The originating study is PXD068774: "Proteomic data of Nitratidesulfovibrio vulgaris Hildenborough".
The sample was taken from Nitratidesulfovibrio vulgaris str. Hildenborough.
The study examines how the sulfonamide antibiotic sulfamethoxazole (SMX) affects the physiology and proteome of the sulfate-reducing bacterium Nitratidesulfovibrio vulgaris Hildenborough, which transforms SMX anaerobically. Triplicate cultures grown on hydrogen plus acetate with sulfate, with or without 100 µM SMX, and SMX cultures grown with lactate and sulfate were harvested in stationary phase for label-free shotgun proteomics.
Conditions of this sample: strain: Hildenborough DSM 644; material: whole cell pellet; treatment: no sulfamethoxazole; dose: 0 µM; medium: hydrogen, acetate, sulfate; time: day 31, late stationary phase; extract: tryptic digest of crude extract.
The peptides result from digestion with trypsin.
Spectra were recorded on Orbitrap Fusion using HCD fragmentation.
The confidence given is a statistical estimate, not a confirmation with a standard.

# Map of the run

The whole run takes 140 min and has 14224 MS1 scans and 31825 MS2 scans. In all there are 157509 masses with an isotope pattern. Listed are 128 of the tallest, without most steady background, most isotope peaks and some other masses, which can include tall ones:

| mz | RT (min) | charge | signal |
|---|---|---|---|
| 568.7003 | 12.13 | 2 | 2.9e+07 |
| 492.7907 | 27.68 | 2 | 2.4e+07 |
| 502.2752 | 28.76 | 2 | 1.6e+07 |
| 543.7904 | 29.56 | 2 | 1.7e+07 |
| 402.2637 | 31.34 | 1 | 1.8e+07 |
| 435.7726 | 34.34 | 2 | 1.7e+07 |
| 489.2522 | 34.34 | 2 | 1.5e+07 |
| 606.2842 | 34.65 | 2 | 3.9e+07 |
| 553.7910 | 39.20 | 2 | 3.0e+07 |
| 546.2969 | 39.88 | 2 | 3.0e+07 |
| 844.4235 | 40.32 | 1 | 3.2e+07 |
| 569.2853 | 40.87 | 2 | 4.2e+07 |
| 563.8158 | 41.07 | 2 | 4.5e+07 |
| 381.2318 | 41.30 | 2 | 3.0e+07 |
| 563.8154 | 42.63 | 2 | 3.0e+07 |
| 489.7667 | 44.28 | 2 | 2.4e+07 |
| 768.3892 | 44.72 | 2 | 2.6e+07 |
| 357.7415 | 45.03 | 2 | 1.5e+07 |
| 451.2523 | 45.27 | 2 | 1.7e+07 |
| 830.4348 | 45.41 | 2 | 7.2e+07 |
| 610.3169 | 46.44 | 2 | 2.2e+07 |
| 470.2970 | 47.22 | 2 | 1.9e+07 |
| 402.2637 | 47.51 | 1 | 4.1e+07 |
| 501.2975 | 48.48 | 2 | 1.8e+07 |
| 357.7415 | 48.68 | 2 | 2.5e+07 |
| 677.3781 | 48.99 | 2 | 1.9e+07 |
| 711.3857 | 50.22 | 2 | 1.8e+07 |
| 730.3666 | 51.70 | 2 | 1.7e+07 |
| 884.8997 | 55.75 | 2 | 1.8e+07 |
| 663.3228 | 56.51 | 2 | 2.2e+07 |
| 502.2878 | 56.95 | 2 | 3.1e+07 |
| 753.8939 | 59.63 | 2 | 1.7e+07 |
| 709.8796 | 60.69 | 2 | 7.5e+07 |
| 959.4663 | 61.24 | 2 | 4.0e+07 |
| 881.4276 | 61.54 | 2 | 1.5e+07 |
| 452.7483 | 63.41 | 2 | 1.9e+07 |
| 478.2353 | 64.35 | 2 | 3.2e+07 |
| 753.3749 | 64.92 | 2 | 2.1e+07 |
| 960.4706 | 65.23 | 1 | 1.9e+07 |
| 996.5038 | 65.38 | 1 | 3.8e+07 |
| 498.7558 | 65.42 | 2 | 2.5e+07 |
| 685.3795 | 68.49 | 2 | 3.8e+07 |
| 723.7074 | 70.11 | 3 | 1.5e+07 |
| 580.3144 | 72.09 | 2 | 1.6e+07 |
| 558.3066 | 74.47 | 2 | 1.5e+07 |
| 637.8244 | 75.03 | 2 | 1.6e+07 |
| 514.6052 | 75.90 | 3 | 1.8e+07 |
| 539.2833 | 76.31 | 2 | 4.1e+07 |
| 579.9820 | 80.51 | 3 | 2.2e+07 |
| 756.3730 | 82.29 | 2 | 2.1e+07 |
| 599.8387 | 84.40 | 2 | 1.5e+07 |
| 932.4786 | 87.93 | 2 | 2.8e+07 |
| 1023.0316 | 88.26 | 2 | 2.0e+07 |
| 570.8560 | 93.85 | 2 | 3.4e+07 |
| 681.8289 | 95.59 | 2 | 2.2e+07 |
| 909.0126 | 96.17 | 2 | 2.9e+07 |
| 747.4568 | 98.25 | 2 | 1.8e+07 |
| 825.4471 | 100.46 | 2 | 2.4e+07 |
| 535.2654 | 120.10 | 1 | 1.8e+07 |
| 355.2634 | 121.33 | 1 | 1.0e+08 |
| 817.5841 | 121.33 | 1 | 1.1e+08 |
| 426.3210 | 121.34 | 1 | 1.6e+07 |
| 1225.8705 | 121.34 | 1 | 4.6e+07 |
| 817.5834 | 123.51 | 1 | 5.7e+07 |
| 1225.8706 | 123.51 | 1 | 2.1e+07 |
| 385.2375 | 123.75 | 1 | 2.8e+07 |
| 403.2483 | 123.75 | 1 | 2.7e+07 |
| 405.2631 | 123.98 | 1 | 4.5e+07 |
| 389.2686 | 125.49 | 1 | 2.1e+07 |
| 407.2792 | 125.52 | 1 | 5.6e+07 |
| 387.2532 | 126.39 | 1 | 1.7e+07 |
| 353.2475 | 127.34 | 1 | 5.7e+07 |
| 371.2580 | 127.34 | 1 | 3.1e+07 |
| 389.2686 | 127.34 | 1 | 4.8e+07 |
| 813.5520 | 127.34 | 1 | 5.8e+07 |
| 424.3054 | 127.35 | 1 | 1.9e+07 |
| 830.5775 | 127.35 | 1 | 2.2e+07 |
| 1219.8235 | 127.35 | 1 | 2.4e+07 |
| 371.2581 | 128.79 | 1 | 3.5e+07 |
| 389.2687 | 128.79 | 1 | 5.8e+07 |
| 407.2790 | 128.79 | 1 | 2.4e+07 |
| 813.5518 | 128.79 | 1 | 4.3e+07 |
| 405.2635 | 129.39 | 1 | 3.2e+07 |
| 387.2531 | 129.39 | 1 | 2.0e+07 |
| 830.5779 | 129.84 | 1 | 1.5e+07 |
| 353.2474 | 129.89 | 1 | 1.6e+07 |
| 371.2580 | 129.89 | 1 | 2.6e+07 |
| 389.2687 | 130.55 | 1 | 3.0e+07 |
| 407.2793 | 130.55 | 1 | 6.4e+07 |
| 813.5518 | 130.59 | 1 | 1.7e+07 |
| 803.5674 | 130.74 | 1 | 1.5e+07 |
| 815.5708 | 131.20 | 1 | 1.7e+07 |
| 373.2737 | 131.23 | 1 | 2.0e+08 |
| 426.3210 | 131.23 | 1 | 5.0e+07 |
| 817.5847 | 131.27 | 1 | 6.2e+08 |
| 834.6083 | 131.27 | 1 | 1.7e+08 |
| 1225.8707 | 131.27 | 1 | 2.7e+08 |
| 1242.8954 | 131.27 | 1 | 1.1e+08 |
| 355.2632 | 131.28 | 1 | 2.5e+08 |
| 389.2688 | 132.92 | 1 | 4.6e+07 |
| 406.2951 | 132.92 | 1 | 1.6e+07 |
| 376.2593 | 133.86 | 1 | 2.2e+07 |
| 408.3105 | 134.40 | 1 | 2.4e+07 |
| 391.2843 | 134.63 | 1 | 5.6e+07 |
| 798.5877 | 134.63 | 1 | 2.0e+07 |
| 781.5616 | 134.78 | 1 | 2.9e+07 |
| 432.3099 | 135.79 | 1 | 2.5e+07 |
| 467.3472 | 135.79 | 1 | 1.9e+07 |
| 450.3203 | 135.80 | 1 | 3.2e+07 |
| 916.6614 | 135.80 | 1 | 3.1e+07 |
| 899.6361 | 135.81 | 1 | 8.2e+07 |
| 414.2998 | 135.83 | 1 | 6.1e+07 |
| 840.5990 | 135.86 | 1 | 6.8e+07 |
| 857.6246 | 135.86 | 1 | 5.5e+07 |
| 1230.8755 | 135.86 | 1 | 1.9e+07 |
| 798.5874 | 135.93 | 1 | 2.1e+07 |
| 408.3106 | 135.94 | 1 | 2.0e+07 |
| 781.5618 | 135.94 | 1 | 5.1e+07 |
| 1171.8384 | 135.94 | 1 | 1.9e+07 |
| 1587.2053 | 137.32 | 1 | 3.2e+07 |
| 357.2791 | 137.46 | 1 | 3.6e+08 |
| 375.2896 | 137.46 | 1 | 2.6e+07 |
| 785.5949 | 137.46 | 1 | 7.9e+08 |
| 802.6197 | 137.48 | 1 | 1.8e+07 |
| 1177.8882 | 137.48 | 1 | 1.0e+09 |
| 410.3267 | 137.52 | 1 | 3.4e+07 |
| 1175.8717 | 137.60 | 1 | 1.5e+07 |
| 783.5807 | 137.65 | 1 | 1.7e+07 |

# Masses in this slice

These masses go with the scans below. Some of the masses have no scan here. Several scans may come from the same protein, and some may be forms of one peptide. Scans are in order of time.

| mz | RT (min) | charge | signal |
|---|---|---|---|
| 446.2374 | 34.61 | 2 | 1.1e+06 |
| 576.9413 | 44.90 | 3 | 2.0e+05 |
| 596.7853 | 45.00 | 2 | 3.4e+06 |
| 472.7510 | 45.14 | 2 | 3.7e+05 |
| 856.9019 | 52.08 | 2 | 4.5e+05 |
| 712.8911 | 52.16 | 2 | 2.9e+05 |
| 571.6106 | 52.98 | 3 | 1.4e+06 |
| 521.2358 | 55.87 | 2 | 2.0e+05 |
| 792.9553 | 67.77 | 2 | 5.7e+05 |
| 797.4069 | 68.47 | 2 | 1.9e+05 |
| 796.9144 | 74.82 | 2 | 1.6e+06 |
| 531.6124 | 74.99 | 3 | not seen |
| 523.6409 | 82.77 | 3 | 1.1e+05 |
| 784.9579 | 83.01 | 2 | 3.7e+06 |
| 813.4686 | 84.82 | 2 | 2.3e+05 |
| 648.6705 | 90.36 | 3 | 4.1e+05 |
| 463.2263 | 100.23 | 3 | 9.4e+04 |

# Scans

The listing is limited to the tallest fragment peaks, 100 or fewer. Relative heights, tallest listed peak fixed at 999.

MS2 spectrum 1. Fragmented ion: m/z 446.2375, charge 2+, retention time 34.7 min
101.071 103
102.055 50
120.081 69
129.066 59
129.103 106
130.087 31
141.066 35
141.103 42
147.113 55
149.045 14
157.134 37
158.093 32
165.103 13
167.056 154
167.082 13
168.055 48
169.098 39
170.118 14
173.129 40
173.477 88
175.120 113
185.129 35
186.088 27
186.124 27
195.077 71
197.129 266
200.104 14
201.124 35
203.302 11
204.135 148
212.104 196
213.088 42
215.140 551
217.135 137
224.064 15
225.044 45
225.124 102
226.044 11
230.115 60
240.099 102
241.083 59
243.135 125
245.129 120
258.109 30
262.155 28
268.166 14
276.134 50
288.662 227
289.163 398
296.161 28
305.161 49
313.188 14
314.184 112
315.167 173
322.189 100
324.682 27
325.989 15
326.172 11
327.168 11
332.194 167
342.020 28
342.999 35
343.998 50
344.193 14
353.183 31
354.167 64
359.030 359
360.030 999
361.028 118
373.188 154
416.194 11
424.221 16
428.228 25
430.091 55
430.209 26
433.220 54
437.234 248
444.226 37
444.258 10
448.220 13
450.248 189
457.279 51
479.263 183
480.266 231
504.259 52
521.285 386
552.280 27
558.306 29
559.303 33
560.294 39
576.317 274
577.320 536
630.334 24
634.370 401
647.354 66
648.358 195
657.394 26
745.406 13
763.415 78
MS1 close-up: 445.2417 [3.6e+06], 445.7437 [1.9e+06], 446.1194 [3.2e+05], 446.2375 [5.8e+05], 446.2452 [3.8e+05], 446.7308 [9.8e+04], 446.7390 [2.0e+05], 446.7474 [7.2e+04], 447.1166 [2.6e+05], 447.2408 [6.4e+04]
Sequence: QELAQFR
How sure: 0.99
From: Phosphoenolpyruvate synthase (DVU_1833, Q72B07)
Fragment ions:
y1 +R	175.120
y2 +F	322.189
y3 +Q	450.248
y4 +A	521.285
y5 +L	634.370
y6 +E	763.415
b2 +QE	258.109
y1-NH3	158.093
y2-NH3	305.161
y3-NH3	433.220
y4-NH3	504.259
y6-H2O	745.406
b2-H2O	240.099
b2-NH3	241.083
b3-H2O	353.183
b3-NH3	354.167
b4-H2O	424.221
b5-H2O	552.280
a1	101.071
a2	230.115
parent-H2O²⁺	437.234
internal LAQ	313.188
imm E	102.055
imm F	120.081

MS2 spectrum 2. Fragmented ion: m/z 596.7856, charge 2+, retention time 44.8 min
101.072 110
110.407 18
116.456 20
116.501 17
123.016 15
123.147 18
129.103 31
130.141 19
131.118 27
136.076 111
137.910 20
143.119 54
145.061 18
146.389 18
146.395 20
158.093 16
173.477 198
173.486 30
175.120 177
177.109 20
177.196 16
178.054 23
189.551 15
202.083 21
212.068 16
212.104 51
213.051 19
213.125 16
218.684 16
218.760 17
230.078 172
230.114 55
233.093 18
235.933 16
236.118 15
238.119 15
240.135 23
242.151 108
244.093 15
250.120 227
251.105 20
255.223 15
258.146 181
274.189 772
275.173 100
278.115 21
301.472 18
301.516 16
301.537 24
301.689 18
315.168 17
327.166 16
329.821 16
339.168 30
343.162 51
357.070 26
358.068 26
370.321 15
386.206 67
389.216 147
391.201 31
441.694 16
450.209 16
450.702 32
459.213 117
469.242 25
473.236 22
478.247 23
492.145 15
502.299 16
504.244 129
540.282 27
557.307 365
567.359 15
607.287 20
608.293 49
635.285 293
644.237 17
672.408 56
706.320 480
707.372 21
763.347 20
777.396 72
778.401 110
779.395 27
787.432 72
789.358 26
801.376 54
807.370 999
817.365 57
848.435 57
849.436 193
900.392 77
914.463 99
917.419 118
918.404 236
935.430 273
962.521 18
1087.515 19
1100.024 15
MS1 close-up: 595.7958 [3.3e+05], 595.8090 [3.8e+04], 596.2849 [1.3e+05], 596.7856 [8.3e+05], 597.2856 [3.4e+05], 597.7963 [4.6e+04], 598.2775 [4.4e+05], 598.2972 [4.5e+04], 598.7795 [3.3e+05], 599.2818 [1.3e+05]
Sequence: SGLQTAMDDVR
How sure: 0.99
From: Phosphoenolpyruvate synthase (DVU_1833, Q72B07)
Fragment ions:
y1 +R	175.120
y2 +V	274.189
y3 +D	389.216
y4 +D	504.244
y5 +M	635.285
y6 +A	706.320
y7 +T	807.370
y8 +Q	935.430
b2 +SG	145.061
b3 +L	258.146
b4 +Q	386.206
y1-NH3	158.093
y7-H2O	789.358
y8-H2O	917.419
y8-NH3	918.404
y8-H2O²⁺	459.213
y10-H2O	1087.515
b3-H2O	240.135
b5-H2O	469.242
b6-H2O	540.282
internal QT-H2O	212.104
internal QT	230.114
internal LQ	242.151
imm Q	101.072
Further peaks fit a co-eluting peptide: NYLEDPGIDR (2+), giving b2 278.115, b3 391.201, y5 557.307, y7 801.376, y8 914.463

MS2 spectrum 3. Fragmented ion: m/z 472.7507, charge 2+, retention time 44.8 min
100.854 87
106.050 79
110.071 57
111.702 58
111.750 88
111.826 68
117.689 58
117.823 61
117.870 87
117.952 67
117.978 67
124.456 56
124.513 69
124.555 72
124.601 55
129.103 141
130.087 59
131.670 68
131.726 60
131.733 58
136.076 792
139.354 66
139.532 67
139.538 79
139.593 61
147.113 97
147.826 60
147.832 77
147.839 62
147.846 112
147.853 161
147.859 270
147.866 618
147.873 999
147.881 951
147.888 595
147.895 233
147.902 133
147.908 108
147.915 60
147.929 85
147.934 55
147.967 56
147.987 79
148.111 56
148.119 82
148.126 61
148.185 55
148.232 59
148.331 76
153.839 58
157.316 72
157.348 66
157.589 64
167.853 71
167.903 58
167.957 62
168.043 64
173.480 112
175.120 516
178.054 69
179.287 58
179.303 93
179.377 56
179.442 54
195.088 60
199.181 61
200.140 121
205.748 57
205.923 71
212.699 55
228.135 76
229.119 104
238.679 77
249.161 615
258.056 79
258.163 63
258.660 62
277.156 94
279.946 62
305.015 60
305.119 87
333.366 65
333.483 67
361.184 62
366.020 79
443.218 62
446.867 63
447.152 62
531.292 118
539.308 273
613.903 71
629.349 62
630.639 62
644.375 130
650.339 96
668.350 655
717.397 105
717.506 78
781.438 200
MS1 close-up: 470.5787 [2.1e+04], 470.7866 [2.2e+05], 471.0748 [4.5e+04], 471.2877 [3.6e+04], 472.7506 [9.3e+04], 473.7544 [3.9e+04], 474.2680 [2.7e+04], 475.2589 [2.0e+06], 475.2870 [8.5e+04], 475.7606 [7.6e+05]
Sequence: YLEQVHR
How sure: 0.90
From: Phosphoenolpyruvate synthase (DVU_1833, Q72B07)
Fragment ions:
y1 +R	175.120
y4 +QVH	539.308
y5 +E	668.350
y6 +L	781.438
b2 +YL	277.156
y5-H2O	650.339
a2	249.161
imm H	110.071
imm Y	136.076

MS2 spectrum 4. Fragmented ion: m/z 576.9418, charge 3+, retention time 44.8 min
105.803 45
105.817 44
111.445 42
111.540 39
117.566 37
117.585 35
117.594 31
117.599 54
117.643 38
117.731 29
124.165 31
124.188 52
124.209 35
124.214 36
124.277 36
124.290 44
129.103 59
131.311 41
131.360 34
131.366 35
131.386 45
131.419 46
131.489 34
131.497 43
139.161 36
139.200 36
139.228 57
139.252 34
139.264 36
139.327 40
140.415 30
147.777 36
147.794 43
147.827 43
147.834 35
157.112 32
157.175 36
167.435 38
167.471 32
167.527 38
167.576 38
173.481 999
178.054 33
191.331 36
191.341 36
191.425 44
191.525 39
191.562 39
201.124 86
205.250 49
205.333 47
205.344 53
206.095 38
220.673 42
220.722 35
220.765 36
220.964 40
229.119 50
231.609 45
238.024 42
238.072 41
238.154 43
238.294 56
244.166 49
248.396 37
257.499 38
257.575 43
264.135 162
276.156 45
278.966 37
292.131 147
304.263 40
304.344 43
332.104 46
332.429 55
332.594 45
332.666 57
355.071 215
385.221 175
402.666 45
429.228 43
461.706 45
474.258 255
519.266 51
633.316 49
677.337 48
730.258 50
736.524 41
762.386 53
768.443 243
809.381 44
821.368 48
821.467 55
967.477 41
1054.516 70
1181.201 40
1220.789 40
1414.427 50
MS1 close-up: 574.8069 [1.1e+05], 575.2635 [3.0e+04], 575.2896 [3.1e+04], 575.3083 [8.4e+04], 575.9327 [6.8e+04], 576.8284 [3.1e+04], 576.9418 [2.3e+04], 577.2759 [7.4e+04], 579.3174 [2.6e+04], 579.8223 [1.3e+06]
Sequence: LDM[Oxidation]AEVESHNIPTEK
How sure: 0.90
From: Phosphoenolpyruvate synthase (DVU_1833, Q72B07)
Fragment ions:
y2 +EK	276.156
y4 +PT	474.258
y9	1054.516
y12²⁺ +AEV	677.337
b2 +LD	229.119
y1-H2O	129.103
a2	201.124

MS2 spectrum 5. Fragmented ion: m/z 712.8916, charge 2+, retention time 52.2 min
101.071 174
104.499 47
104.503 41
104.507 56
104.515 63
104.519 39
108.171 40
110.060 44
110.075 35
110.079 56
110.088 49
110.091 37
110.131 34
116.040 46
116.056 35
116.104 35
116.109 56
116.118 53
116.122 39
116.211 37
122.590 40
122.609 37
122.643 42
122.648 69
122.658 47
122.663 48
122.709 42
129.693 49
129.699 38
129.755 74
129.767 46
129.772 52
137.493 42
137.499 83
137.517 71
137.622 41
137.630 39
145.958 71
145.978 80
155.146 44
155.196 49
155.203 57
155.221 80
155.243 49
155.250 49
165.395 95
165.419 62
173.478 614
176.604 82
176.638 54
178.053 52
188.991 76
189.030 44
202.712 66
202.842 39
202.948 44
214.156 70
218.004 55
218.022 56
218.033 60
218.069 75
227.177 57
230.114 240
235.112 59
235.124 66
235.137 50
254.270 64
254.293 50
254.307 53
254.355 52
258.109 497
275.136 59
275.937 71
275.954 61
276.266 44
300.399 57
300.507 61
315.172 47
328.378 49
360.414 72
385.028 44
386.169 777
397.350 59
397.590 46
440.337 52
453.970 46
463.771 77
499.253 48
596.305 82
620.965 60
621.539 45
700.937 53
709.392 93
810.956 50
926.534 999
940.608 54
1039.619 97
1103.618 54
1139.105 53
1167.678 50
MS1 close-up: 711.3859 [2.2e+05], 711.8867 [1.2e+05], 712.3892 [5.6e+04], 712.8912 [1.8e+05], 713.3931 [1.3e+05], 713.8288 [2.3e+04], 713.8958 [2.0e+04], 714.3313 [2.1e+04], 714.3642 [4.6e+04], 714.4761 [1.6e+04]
Sequence: unassigned

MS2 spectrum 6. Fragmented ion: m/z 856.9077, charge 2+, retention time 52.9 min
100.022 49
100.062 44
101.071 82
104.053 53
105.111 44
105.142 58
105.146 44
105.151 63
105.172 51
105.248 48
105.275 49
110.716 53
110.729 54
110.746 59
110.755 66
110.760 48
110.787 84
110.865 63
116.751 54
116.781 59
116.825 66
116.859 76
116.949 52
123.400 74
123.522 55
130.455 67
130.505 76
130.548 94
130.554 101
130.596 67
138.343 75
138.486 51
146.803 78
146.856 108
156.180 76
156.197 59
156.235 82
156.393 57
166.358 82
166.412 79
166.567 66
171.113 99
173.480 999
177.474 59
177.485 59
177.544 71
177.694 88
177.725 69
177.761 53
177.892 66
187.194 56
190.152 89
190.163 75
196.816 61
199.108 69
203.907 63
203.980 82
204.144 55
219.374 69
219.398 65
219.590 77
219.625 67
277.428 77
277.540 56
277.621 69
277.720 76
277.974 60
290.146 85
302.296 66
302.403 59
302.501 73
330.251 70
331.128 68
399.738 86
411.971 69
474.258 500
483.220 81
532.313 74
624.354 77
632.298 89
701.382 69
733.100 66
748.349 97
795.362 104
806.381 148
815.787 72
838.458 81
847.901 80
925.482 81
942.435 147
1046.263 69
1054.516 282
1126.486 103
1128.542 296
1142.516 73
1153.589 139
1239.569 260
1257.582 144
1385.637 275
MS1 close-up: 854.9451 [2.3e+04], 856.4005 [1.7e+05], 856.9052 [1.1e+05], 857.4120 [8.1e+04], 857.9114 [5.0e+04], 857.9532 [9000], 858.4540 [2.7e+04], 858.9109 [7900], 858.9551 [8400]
Sequence: LDMAEVESHNIPTEK
How sure: 0.90
From: Phosphoenolpyruvate synthase (DVU_1833, Q72B07)
Fragment ions:
y4	474.258
y6 +NI	701.382
y7 +H	838.458
y8 +S	925.482
y9 +E	1054.516
y10 +V	1153.589
b10	1126.486
b11 +I	1239.569
parent-H2O²⁺	847.901
imm M	104.053
Further peaks fit a co-eluting peptide: TPQGAESVFYVQDDR (2+), giving b2 199.108, y2 290.146, y5 632.298, y6 795.362, y7 942.435, y9 1128.542, y10 1257.582, y12 1385.637

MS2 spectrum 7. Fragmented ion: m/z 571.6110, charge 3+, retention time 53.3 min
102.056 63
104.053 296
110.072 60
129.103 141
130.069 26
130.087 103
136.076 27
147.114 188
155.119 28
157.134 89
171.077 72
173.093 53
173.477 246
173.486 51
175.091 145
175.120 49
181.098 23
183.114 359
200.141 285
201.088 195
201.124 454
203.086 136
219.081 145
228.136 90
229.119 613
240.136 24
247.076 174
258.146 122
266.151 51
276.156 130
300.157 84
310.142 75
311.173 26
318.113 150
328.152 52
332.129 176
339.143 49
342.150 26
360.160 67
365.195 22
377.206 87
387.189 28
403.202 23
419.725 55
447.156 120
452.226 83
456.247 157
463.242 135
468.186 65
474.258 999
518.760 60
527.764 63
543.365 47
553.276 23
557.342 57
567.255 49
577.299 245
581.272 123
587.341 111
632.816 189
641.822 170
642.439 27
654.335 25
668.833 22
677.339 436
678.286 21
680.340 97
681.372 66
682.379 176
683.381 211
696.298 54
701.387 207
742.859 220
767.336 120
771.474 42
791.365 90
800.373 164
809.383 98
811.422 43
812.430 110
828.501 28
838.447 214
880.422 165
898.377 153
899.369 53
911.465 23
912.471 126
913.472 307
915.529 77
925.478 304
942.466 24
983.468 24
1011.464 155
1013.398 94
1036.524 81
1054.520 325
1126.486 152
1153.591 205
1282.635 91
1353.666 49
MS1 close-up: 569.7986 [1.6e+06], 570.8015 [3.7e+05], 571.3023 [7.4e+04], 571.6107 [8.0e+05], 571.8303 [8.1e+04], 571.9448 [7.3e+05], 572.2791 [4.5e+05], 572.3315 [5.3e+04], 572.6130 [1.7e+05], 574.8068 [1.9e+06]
Same neutral mass as scan 6, at another charge and at about the same time. Recurring here: that scan's b10, y4, y6, y7, y8, y9 and y10.
Sequence: LDMAEVESHNIPTEK
How sure: 0.99
From: Phosphoenolpyruvate synthase (DVU_1833, Q72B07)
Fragment ions:
y1 +K	147.114
y2 +E	276.156
y3 +T	377.206
y4 +P	474.258
y5 +I	587.341
y6 +N	701.387
y7 +H	838.447
y7²⁺	419.725
y8 +S	925.478
y8²⁺	463.242
y9 +E	1054.520
y9²⁺	527.764
y10 +V	1153.591
y10²⁺	577.299
y11 +E	1282.635
y11²⁺	641.822
y12 +A	1353.666
y12²⁺	677.339
y13²⁺ +M	742.859
y14²⁺ +D	800.373
b2 +LD	229.119
b3 +M	360.160
b10	1126.486
y1-H2O	129.103
y1-NH3	130.087
y2-H2O	258.146
y2-NH3²⁺	130.069
y4-H2O	456.247
y6-H2O	683.381
y9-H2O²⁺	518.760
y11-H2O²⁺	632.816
y14-H2O²⁺	791.365
b3-H2O	342.150
a2	201.124
internal AE-CO	173.093
internal MA-CO	175.091
internal NI-CO	200.141
internal AE	201.088
internal MA	203.086
internal DM-CO	219.081
internal NI	228.136
internal DM	247.076
internal AEV	300.157
internal PTE-H2O	310.142
internal DMA	318.113
internal PTE	328.152
internal MAE	332.129
internal SHN	339.143
internal HNI	365.195
internal DMAE	447.156
internal SHNI	452.226
internal ESHN	468.186
imm E	102.056
imm M	104.053
imm H	110.072

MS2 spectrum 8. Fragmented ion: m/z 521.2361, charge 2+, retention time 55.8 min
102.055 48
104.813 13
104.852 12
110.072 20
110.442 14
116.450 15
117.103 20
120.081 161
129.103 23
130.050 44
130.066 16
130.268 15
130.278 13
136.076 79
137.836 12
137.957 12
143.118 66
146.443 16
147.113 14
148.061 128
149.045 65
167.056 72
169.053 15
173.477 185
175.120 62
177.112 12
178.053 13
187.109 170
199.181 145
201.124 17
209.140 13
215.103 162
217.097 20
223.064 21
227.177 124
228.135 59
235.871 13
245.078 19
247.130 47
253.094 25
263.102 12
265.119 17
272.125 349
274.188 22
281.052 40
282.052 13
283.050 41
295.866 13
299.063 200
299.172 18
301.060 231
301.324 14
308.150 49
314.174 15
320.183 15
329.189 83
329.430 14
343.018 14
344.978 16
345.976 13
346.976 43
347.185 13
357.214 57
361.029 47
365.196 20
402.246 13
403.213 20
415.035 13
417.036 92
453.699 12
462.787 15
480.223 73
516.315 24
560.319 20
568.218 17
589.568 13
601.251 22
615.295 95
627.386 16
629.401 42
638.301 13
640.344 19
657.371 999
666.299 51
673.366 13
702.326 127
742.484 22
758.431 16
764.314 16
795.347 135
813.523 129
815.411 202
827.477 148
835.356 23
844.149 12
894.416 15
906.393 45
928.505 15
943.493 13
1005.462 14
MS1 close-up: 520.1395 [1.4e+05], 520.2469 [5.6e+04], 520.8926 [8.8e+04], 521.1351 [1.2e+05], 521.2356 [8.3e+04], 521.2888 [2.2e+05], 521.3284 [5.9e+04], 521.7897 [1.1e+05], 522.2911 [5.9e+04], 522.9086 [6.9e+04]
Sequence: NIHDWEVE
How sure: 0.80
From: Phosphoenolpyruvate synthase (DVU_1833, Q72B07), if the peptide is right
Fragment ions:
y1 +E	148.061
y2 +V	247.130
b2 +NI	228.135
b3 +H	365.196
b4 +D	480.223
b5 +W	666.299
b6 +E	795.347
b7 +V	894.416
y1-H2O	130.050
b3-H2O	347.185
imm E	102.055
imm H	110.072

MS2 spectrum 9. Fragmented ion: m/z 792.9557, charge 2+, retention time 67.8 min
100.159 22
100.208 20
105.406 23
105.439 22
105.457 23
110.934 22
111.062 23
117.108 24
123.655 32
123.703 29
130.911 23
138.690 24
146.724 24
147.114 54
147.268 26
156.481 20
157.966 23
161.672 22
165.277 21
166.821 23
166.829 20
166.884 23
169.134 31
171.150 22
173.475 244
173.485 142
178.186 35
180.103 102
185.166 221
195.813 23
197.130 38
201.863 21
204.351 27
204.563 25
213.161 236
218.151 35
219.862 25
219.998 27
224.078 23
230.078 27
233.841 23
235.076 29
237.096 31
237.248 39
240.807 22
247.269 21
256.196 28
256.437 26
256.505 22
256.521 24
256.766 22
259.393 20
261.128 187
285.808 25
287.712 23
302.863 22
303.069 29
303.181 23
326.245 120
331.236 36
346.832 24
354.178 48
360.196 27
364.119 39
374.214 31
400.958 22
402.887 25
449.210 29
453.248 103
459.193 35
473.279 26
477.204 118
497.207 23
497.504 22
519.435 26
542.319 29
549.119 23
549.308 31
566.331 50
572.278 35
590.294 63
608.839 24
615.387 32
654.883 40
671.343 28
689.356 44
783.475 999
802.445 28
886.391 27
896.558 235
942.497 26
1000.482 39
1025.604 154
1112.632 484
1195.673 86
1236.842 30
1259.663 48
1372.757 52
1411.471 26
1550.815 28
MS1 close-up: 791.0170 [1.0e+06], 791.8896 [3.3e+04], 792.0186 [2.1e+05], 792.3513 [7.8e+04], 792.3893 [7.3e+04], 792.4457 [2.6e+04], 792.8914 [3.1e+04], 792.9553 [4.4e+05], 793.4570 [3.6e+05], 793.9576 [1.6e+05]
Sequence: VILM[Oxidation]SEIPANAVLAK
How sure: 0.99
From: Phosphoenolpyruvate synthase (DVU_1833, Q72B07)
Fragment ions:
y1 +K	147.114
y2 +A	218.151
y3 +L	331.236
y6 +NAV	615.387
y8 +PA	783.475
y9 +I	896.558
y10 +E	1025.604
y11 +S	1112.632
y12 +M[Oxidation]	1259.663
y13 +L	1372.757
b2 +VI	213.161
b3 +L	326.245
b4 +M[Oxidation]	473.279
b6 +SE	689.356
b7 +I	802.445
y12-CH4SO	1195.673
b6-H2O	671.343
a2	185.166
internal M[Oxidation]S	235.076
internal LM[Oxidation]	261.128
internal PANA	354.178
internal M[Oxidation]SE	364.119
internal ILM[Oxidation]	374.214
internal PANAV	453.248
internal LM[Oxidation]SE	477.204
internal PANAVL	566.331

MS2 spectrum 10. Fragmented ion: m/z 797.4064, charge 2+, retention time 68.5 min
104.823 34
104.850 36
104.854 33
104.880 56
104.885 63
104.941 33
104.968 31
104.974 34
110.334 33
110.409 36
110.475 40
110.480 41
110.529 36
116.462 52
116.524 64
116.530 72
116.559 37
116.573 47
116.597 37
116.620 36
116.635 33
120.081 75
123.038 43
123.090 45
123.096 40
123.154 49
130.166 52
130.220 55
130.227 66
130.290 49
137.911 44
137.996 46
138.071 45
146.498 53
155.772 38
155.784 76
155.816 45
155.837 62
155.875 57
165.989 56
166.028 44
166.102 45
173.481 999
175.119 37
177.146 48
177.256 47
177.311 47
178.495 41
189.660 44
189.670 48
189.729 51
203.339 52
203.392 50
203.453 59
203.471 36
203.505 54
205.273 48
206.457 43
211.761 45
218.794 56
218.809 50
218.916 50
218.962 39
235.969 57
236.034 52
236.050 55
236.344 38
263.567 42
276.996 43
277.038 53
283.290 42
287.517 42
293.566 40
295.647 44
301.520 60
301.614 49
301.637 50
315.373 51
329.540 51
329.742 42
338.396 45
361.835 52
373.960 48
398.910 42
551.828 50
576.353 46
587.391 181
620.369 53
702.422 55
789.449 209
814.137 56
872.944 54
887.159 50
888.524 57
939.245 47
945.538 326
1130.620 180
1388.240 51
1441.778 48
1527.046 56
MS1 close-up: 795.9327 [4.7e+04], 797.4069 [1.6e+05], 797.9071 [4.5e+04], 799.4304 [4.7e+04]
Sequence: VGFC[Carbamidomethyl]GQGVSN[Deamidated]SVILR
How sure: 0.99
From: Phosphoenolpyruvate synthase (DVU_1833, Q72B07)
Fragment ions:
y1 +R	175.119
y5	587.391
y6 +N[Deamidated]	702.422
y7 +S	789.449
y8 +V	888.524
y9 +G	945.538
y11 +GQ	1130.620
imm F	120.081

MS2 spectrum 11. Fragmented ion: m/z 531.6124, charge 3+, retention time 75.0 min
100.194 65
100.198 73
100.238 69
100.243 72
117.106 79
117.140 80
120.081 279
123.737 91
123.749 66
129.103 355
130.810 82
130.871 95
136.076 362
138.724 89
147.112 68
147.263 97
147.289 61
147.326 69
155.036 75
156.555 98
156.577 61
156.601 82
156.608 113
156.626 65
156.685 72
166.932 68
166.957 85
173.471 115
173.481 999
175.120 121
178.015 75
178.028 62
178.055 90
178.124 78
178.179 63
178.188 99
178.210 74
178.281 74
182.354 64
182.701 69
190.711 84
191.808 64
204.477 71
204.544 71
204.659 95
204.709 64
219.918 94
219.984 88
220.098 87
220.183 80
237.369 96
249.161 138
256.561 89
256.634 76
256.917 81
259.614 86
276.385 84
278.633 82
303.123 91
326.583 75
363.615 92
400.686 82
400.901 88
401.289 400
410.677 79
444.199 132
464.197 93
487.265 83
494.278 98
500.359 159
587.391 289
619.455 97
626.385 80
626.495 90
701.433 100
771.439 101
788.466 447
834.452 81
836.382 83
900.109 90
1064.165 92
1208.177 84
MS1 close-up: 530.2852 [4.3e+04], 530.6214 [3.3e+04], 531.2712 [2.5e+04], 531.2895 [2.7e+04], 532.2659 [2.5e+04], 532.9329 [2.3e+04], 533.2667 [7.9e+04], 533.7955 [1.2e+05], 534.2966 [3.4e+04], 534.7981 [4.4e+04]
Compared with scan 10, the neutral mass is about 0.98 Da lighter. Shared peaks include that scan's y1 and y5. Moved by the same mass: scan 10's y6 to 701.433, y7 to 788.466.
Sequence: VGFC[Carbamidomethyl]GQGVSNSVILR
How sure: 0.99
From: Phosphoenolpyruvate synthase (DVU_1833, Q72B07)
Fragment ions:
y1 +R	175.120
y3 +IL	401.289
y4 +V	500.359
y5 +S	587.391
y6 +N	701.433
y7 +S	788.466
b4	464.197
y7-NH3	771.439
a2	129.103
imm F	120.081

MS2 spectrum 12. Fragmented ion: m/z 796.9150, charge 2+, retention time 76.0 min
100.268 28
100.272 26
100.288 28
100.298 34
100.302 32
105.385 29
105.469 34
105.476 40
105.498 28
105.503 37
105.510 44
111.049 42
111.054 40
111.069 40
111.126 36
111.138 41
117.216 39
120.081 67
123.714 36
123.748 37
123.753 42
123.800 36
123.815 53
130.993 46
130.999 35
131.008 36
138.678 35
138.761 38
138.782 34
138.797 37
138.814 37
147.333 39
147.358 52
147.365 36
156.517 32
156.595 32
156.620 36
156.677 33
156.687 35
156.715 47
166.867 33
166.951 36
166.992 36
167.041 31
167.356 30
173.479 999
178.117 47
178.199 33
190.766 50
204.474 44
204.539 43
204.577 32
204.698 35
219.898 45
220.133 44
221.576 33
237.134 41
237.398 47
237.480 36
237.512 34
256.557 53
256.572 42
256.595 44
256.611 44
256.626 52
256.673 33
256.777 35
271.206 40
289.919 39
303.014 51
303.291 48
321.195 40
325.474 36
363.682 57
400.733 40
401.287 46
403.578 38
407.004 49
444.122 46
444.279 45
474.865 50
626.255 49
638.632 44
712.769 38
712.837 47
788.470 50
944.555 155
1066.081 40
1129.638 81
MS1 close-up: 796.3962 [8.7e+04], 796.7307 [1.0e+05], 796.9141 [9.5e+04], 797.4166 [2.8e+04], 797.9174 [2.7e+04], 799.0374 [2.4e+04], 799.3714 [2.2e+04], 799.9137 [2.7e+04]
Relative to scan 10, this peptide measures about 0.98 Da lighter. Moved by the same mass: that scan's y7 to 788.470, y9 to 944.555, y11 to 1129.638.
Sequence: VGFC[Carbamidomethyl]GQGVSNSVILR
How sure: 0.90
From: Phosphoenolpyruvate synthase (DVU_1833, Q72B07)
Fragment ions:
y3 +ILR	401.287
y7	788.470
y9 +GV	944.555
y11 +GQ	1129.638
imm F	120.081

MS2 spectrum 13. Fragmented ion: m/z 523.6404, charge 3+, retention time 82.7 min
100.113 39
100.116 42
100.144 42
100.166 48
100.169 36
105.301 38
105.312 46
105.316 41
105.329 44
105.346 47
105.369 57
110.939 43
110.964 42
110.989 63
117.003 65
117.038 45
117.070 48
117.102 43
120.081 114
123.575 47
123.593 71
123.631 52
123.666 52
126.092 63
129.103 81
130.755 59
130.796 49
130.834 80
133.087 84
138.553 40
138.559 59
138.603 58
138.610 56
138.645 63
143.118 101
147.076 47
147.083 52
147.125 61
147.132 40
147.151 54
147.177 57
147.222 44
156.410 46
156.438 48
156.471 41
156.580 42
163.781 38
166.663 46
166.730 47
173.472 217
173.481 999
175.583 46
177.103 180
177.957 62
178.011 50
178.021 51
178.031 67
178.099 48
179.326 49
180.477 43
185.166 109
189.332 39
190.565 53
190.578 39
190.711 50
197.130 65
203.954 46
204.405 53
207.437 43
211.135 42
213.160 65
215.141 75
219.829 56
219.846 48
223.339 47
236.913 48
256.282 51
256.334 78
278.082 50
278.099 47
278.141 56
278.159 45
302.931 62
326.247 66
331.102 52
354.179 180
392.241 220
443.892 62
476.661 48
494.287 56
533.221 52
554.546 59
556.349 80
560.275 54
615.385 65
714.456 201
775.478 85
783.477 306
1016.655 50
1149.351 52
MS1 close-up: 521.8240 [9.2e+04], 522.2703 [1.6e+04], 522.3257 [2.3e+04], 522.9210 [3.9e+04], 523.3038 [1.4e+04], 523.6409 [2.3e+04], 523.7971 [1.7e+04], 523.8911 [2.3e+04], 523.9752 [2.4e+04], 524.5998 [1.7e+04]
Against scan 9, the neutral mass is about 16.00 Da lighter. The peaks in common include that scan's b2, b3, y6 and y8.
Sequence: VILMSEIPANAVLAK
How sure: 0.90
From: Phosphoenolpyruvate synthase (DVU_1833, Q72B07)
Fragment ions:
y6	615.385
y8 +PA	783.477
y8²⁺	392.241
b2 +VI	213.160
b3 +L	326.247
y1-H2O	129.103
a2	185.166

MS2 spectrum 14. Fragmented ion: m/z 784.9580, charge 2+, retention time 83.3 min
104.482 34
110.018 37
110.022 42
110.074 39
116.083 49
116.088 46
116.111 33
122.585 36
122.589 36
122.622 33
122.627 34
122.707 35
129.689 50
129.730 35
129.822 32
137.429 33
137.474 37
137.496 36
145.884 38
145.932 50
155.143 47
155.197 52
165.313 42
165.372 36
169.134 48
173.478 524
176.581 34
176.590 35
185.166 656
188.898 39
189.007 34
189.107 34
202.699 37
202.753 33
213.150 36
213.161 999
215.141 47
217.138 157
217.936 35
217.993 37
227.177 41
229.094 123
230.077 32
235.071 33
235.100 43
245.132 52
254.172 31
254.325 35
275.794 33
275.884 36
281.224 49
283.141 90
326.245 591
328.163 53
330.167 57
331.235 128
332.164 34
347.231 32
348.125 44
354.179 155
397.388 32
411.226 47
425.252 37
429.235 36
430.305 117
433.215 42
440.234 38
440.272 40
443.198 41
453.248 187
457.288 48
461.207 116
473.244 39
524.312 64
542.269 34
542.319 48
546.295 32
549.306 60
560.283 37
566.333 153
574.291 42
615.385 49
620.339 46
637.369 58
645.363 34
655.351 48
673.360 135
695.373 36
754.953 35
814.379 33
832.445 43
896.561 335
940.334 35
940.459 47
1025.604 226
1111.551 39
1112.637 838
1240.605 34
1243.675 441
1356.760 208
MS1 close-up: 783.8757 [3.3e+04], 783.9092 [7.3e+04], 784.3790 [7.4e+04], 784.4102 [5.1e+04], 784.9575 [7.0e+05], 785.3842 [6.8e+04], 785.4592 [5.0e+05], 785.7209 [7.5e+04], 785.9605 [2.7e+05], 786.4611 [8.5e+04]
The same neutral mass as scan 13, at another charge. The peaks in common include that scan's b2, b3 and y6.
Sequence: VILMSEIPANAVLAK
How sure: 0.99
From: Phosphoenolpyruvate synthase (DVU_1833, Q72B07)
Fragment ions:
y3 +LAK	331.235
y4 +V	430.305
y6 +NA	615.385
y9 +IPA	896.561
y10 +E	1025.604
y11 +S	1112.637
y12 +M	1243.675
y13 +L	1356.760
b2 +VI	213.161
b3 +L	326.245
b4 +M	457.288
b6 +SE	673.360
y9-NH3²⁺	440.272
b6-H2O	655.351
a2	185.166
a6	645.363
internal LM-CO	217.138
internal IL	227.177
internal LM	245.132
internal PAN	283.141
internal SEI	330.167
internal LMS	332.164
internal MSE	348.125
internal PANA	354.179
internal EIPA	411.226
internal PANAV	453.248
internal LMSE	461.207
internal PANAVL	566.333

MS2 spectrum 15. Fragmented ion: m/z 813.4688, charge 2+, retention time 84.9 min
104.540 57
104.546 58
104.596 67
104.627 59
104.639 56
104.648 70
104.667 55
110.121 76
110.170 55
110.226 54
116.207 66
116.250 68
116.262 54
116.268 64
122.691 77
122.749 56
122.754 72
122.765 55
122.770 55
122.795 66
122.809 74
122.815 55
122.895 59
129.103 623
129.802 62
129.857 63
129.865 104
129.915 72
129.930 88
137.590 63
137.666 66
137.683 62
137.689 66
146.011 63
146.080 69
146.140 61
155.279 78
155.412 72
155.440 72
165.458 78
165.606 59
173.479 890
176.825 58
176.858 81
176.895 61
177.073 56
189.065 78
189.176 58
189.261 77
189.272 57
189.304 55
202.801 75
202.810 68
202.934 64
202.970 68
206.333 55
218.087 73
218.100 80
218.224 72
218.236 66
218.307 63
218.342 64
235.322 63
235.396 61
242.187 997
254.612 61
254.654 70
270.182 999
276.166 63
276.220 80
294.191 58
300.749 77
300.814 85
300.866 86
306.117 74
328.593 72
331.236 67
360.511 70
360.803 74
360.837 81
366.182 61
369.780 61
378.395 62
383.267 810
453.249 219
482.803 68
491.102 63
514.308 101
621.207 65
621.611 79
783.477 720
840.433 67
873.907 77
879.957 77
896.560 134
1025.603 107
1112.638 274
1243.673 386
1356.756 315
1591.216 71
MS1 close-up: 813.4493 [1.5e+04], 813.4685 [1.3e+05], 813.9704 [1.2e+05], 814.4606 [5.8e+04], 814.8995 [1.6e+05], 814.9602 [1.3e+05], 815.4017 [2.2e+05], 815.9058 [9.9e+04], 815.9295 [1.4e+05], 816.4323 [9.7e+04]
Against scan 14, the neutral mass is about 57.02 Da heavier. Recurring here: scan 14's y3, y9, y10, y11, y12 and y13. Moved by the same mass: scan 14's b2 to 270.182, b3 to 383.267, b4 to 514.308.
Sequence: [Carbamidomethyl]-VILMSEIPANAVLAK
How sure: 0.70
From: Phosphoenolpyruvate synthase (DVU_1833, Q72B07), if the peptide is right
Fragment ions:
y3 +LAK	331.236
y8	783.477
y9 +I	896.560
y10 +E	1025.603
y11 +S	1112.638
y12 +M	1243.673
y13 +L	1356.756
b2 +[Carbamidomethyl]-VI	270.182
b3 +L	383.267
b4 +M	514.308
a1	129.103
a2	242.187
internal PANAV	453.249

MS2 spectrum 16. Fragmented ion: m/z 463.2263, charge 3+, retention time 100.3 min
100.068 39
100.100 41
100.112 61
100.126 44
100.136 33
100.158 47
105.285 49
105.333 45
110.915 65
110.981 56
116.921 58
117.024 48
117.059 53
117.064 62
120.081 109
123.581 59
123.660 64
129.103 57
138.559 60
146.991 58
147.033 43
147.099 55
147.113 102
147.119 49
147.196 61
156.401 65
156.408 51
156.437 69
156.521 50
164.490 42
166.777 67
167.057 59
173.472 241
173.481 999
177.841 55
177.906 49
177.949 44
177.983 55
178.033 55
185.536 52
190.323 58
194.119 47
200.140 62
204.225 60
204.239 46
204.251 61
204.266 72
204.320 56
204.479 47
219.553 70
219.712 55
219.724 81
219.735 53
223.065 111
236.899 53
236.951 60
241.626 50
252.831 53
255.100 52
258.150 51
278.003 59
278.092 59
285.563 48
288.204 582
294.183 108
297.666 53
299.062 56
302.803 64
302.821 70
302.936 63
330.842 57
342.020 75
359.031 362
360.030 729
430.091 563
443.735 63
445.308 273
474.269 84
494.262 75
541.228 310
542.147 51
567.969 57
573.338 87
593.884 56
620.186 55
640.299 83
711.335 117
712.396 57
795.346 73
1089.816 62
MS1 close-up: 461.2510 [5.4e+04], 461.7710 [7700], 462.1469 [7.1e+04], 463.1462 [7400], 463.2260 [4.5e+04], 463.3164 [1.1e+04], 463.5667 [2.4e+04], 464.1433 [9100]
Sequence: NIHDWEVEAFK
How sure: 0.90
From: Phosphoenolpyruvate synthase (DVU_1833, Q72B07)
Fragment ions:
y1 +K	147.113
y2 +F	294.183
y4 +EA	494.262
b6	795.346
y1-H2O	129.103
a2	200.140
imm F	120.081

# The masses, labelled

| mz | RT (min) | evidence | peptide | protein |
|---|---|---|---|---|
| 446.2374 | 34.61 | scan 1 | QELAQFR | Phosphoenolpyruvate synthase (Q72B07) |
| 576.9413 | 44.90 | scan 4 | LDM[Oxidation]AEVESHNIPTEK | Phosphoenolpyruvate synthase (Q72B07) |
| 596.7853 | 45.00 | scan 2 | SGLQTAMDDVR | Phosphoenolpyruvate synthase (Q72B07) |
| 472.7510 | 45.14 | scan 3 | YLEQVHR | Phosphoenolpyruvate synthase (Q72B07) |
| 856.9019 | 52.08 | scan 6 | LDMAEVESHNIPTEK | Phosphoenolpyruvate synthase (Q72B07) |
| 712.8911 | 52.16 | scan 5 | unknown | - |
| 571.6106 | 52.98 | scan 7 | LDMAEVESHNIPTEK | Phosphoenolpyruvate synthase (Q72B07) |
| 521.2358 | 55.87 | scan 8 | NIHDWEVE (uncertain) | Phosphoenolpyruvate synthase (Q72B07), if the peptide is right |
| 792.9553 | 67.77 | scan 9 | VILM[Oxidation]SEIPANAVLAK | Phosphoenolpyruvate synthase (Q72B07) |
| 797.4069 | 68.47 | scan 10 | VGFC[Carbamidomethyl]GQGVSN[Deamidated]SVILR | Phosphoenolpyruvate synthase (Q72B07) |
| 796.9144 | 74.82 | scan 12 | VGFC[Carbamidomethyl]GQGVSNSVILR | Phosphoenolpyruvate synthase (Q72B07) |
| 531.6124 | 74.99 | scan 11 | VGFC[Carbamidomethyl]GQGVSNSVILR | Phosphoenolpyruvate synthase (Q72B07) |
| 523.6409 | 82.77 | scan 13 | VILMSEIPANAVLAK | Phosphoenolpyruvate synthase (Q72B07) |
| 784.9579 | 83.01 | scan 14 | VILMSEIPANAVLAK | Phosphoenolpyruvate synthase (Q72B07) |
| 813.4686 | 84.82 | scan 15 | [Carbamidomethyl]-VILMSEIPANAVLAK (uncertain) | Phosphoenolpyruvate synthase (Q72B07), if the peptide is right |
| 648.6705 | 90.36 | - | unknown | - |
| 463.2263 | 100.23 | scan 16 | NIHDWEVEAFK | Phosphoenolpyruvate synthase (Q72B07) |

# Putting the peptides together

- Scans 1, 2, 3, 4, 6, 7, 9, 10, 11, 12, 13, 14 and 16: 7 peptides of Phosphoenolpyruvate synthase (DVU_1833, Q72B07). These scans cover residues 806-816, 896-906, 936-942, 952-966, 1025-1039, 1062-1076 and 1140-1146 of its 1191 residues. Scans 8 and 15 may belong here too.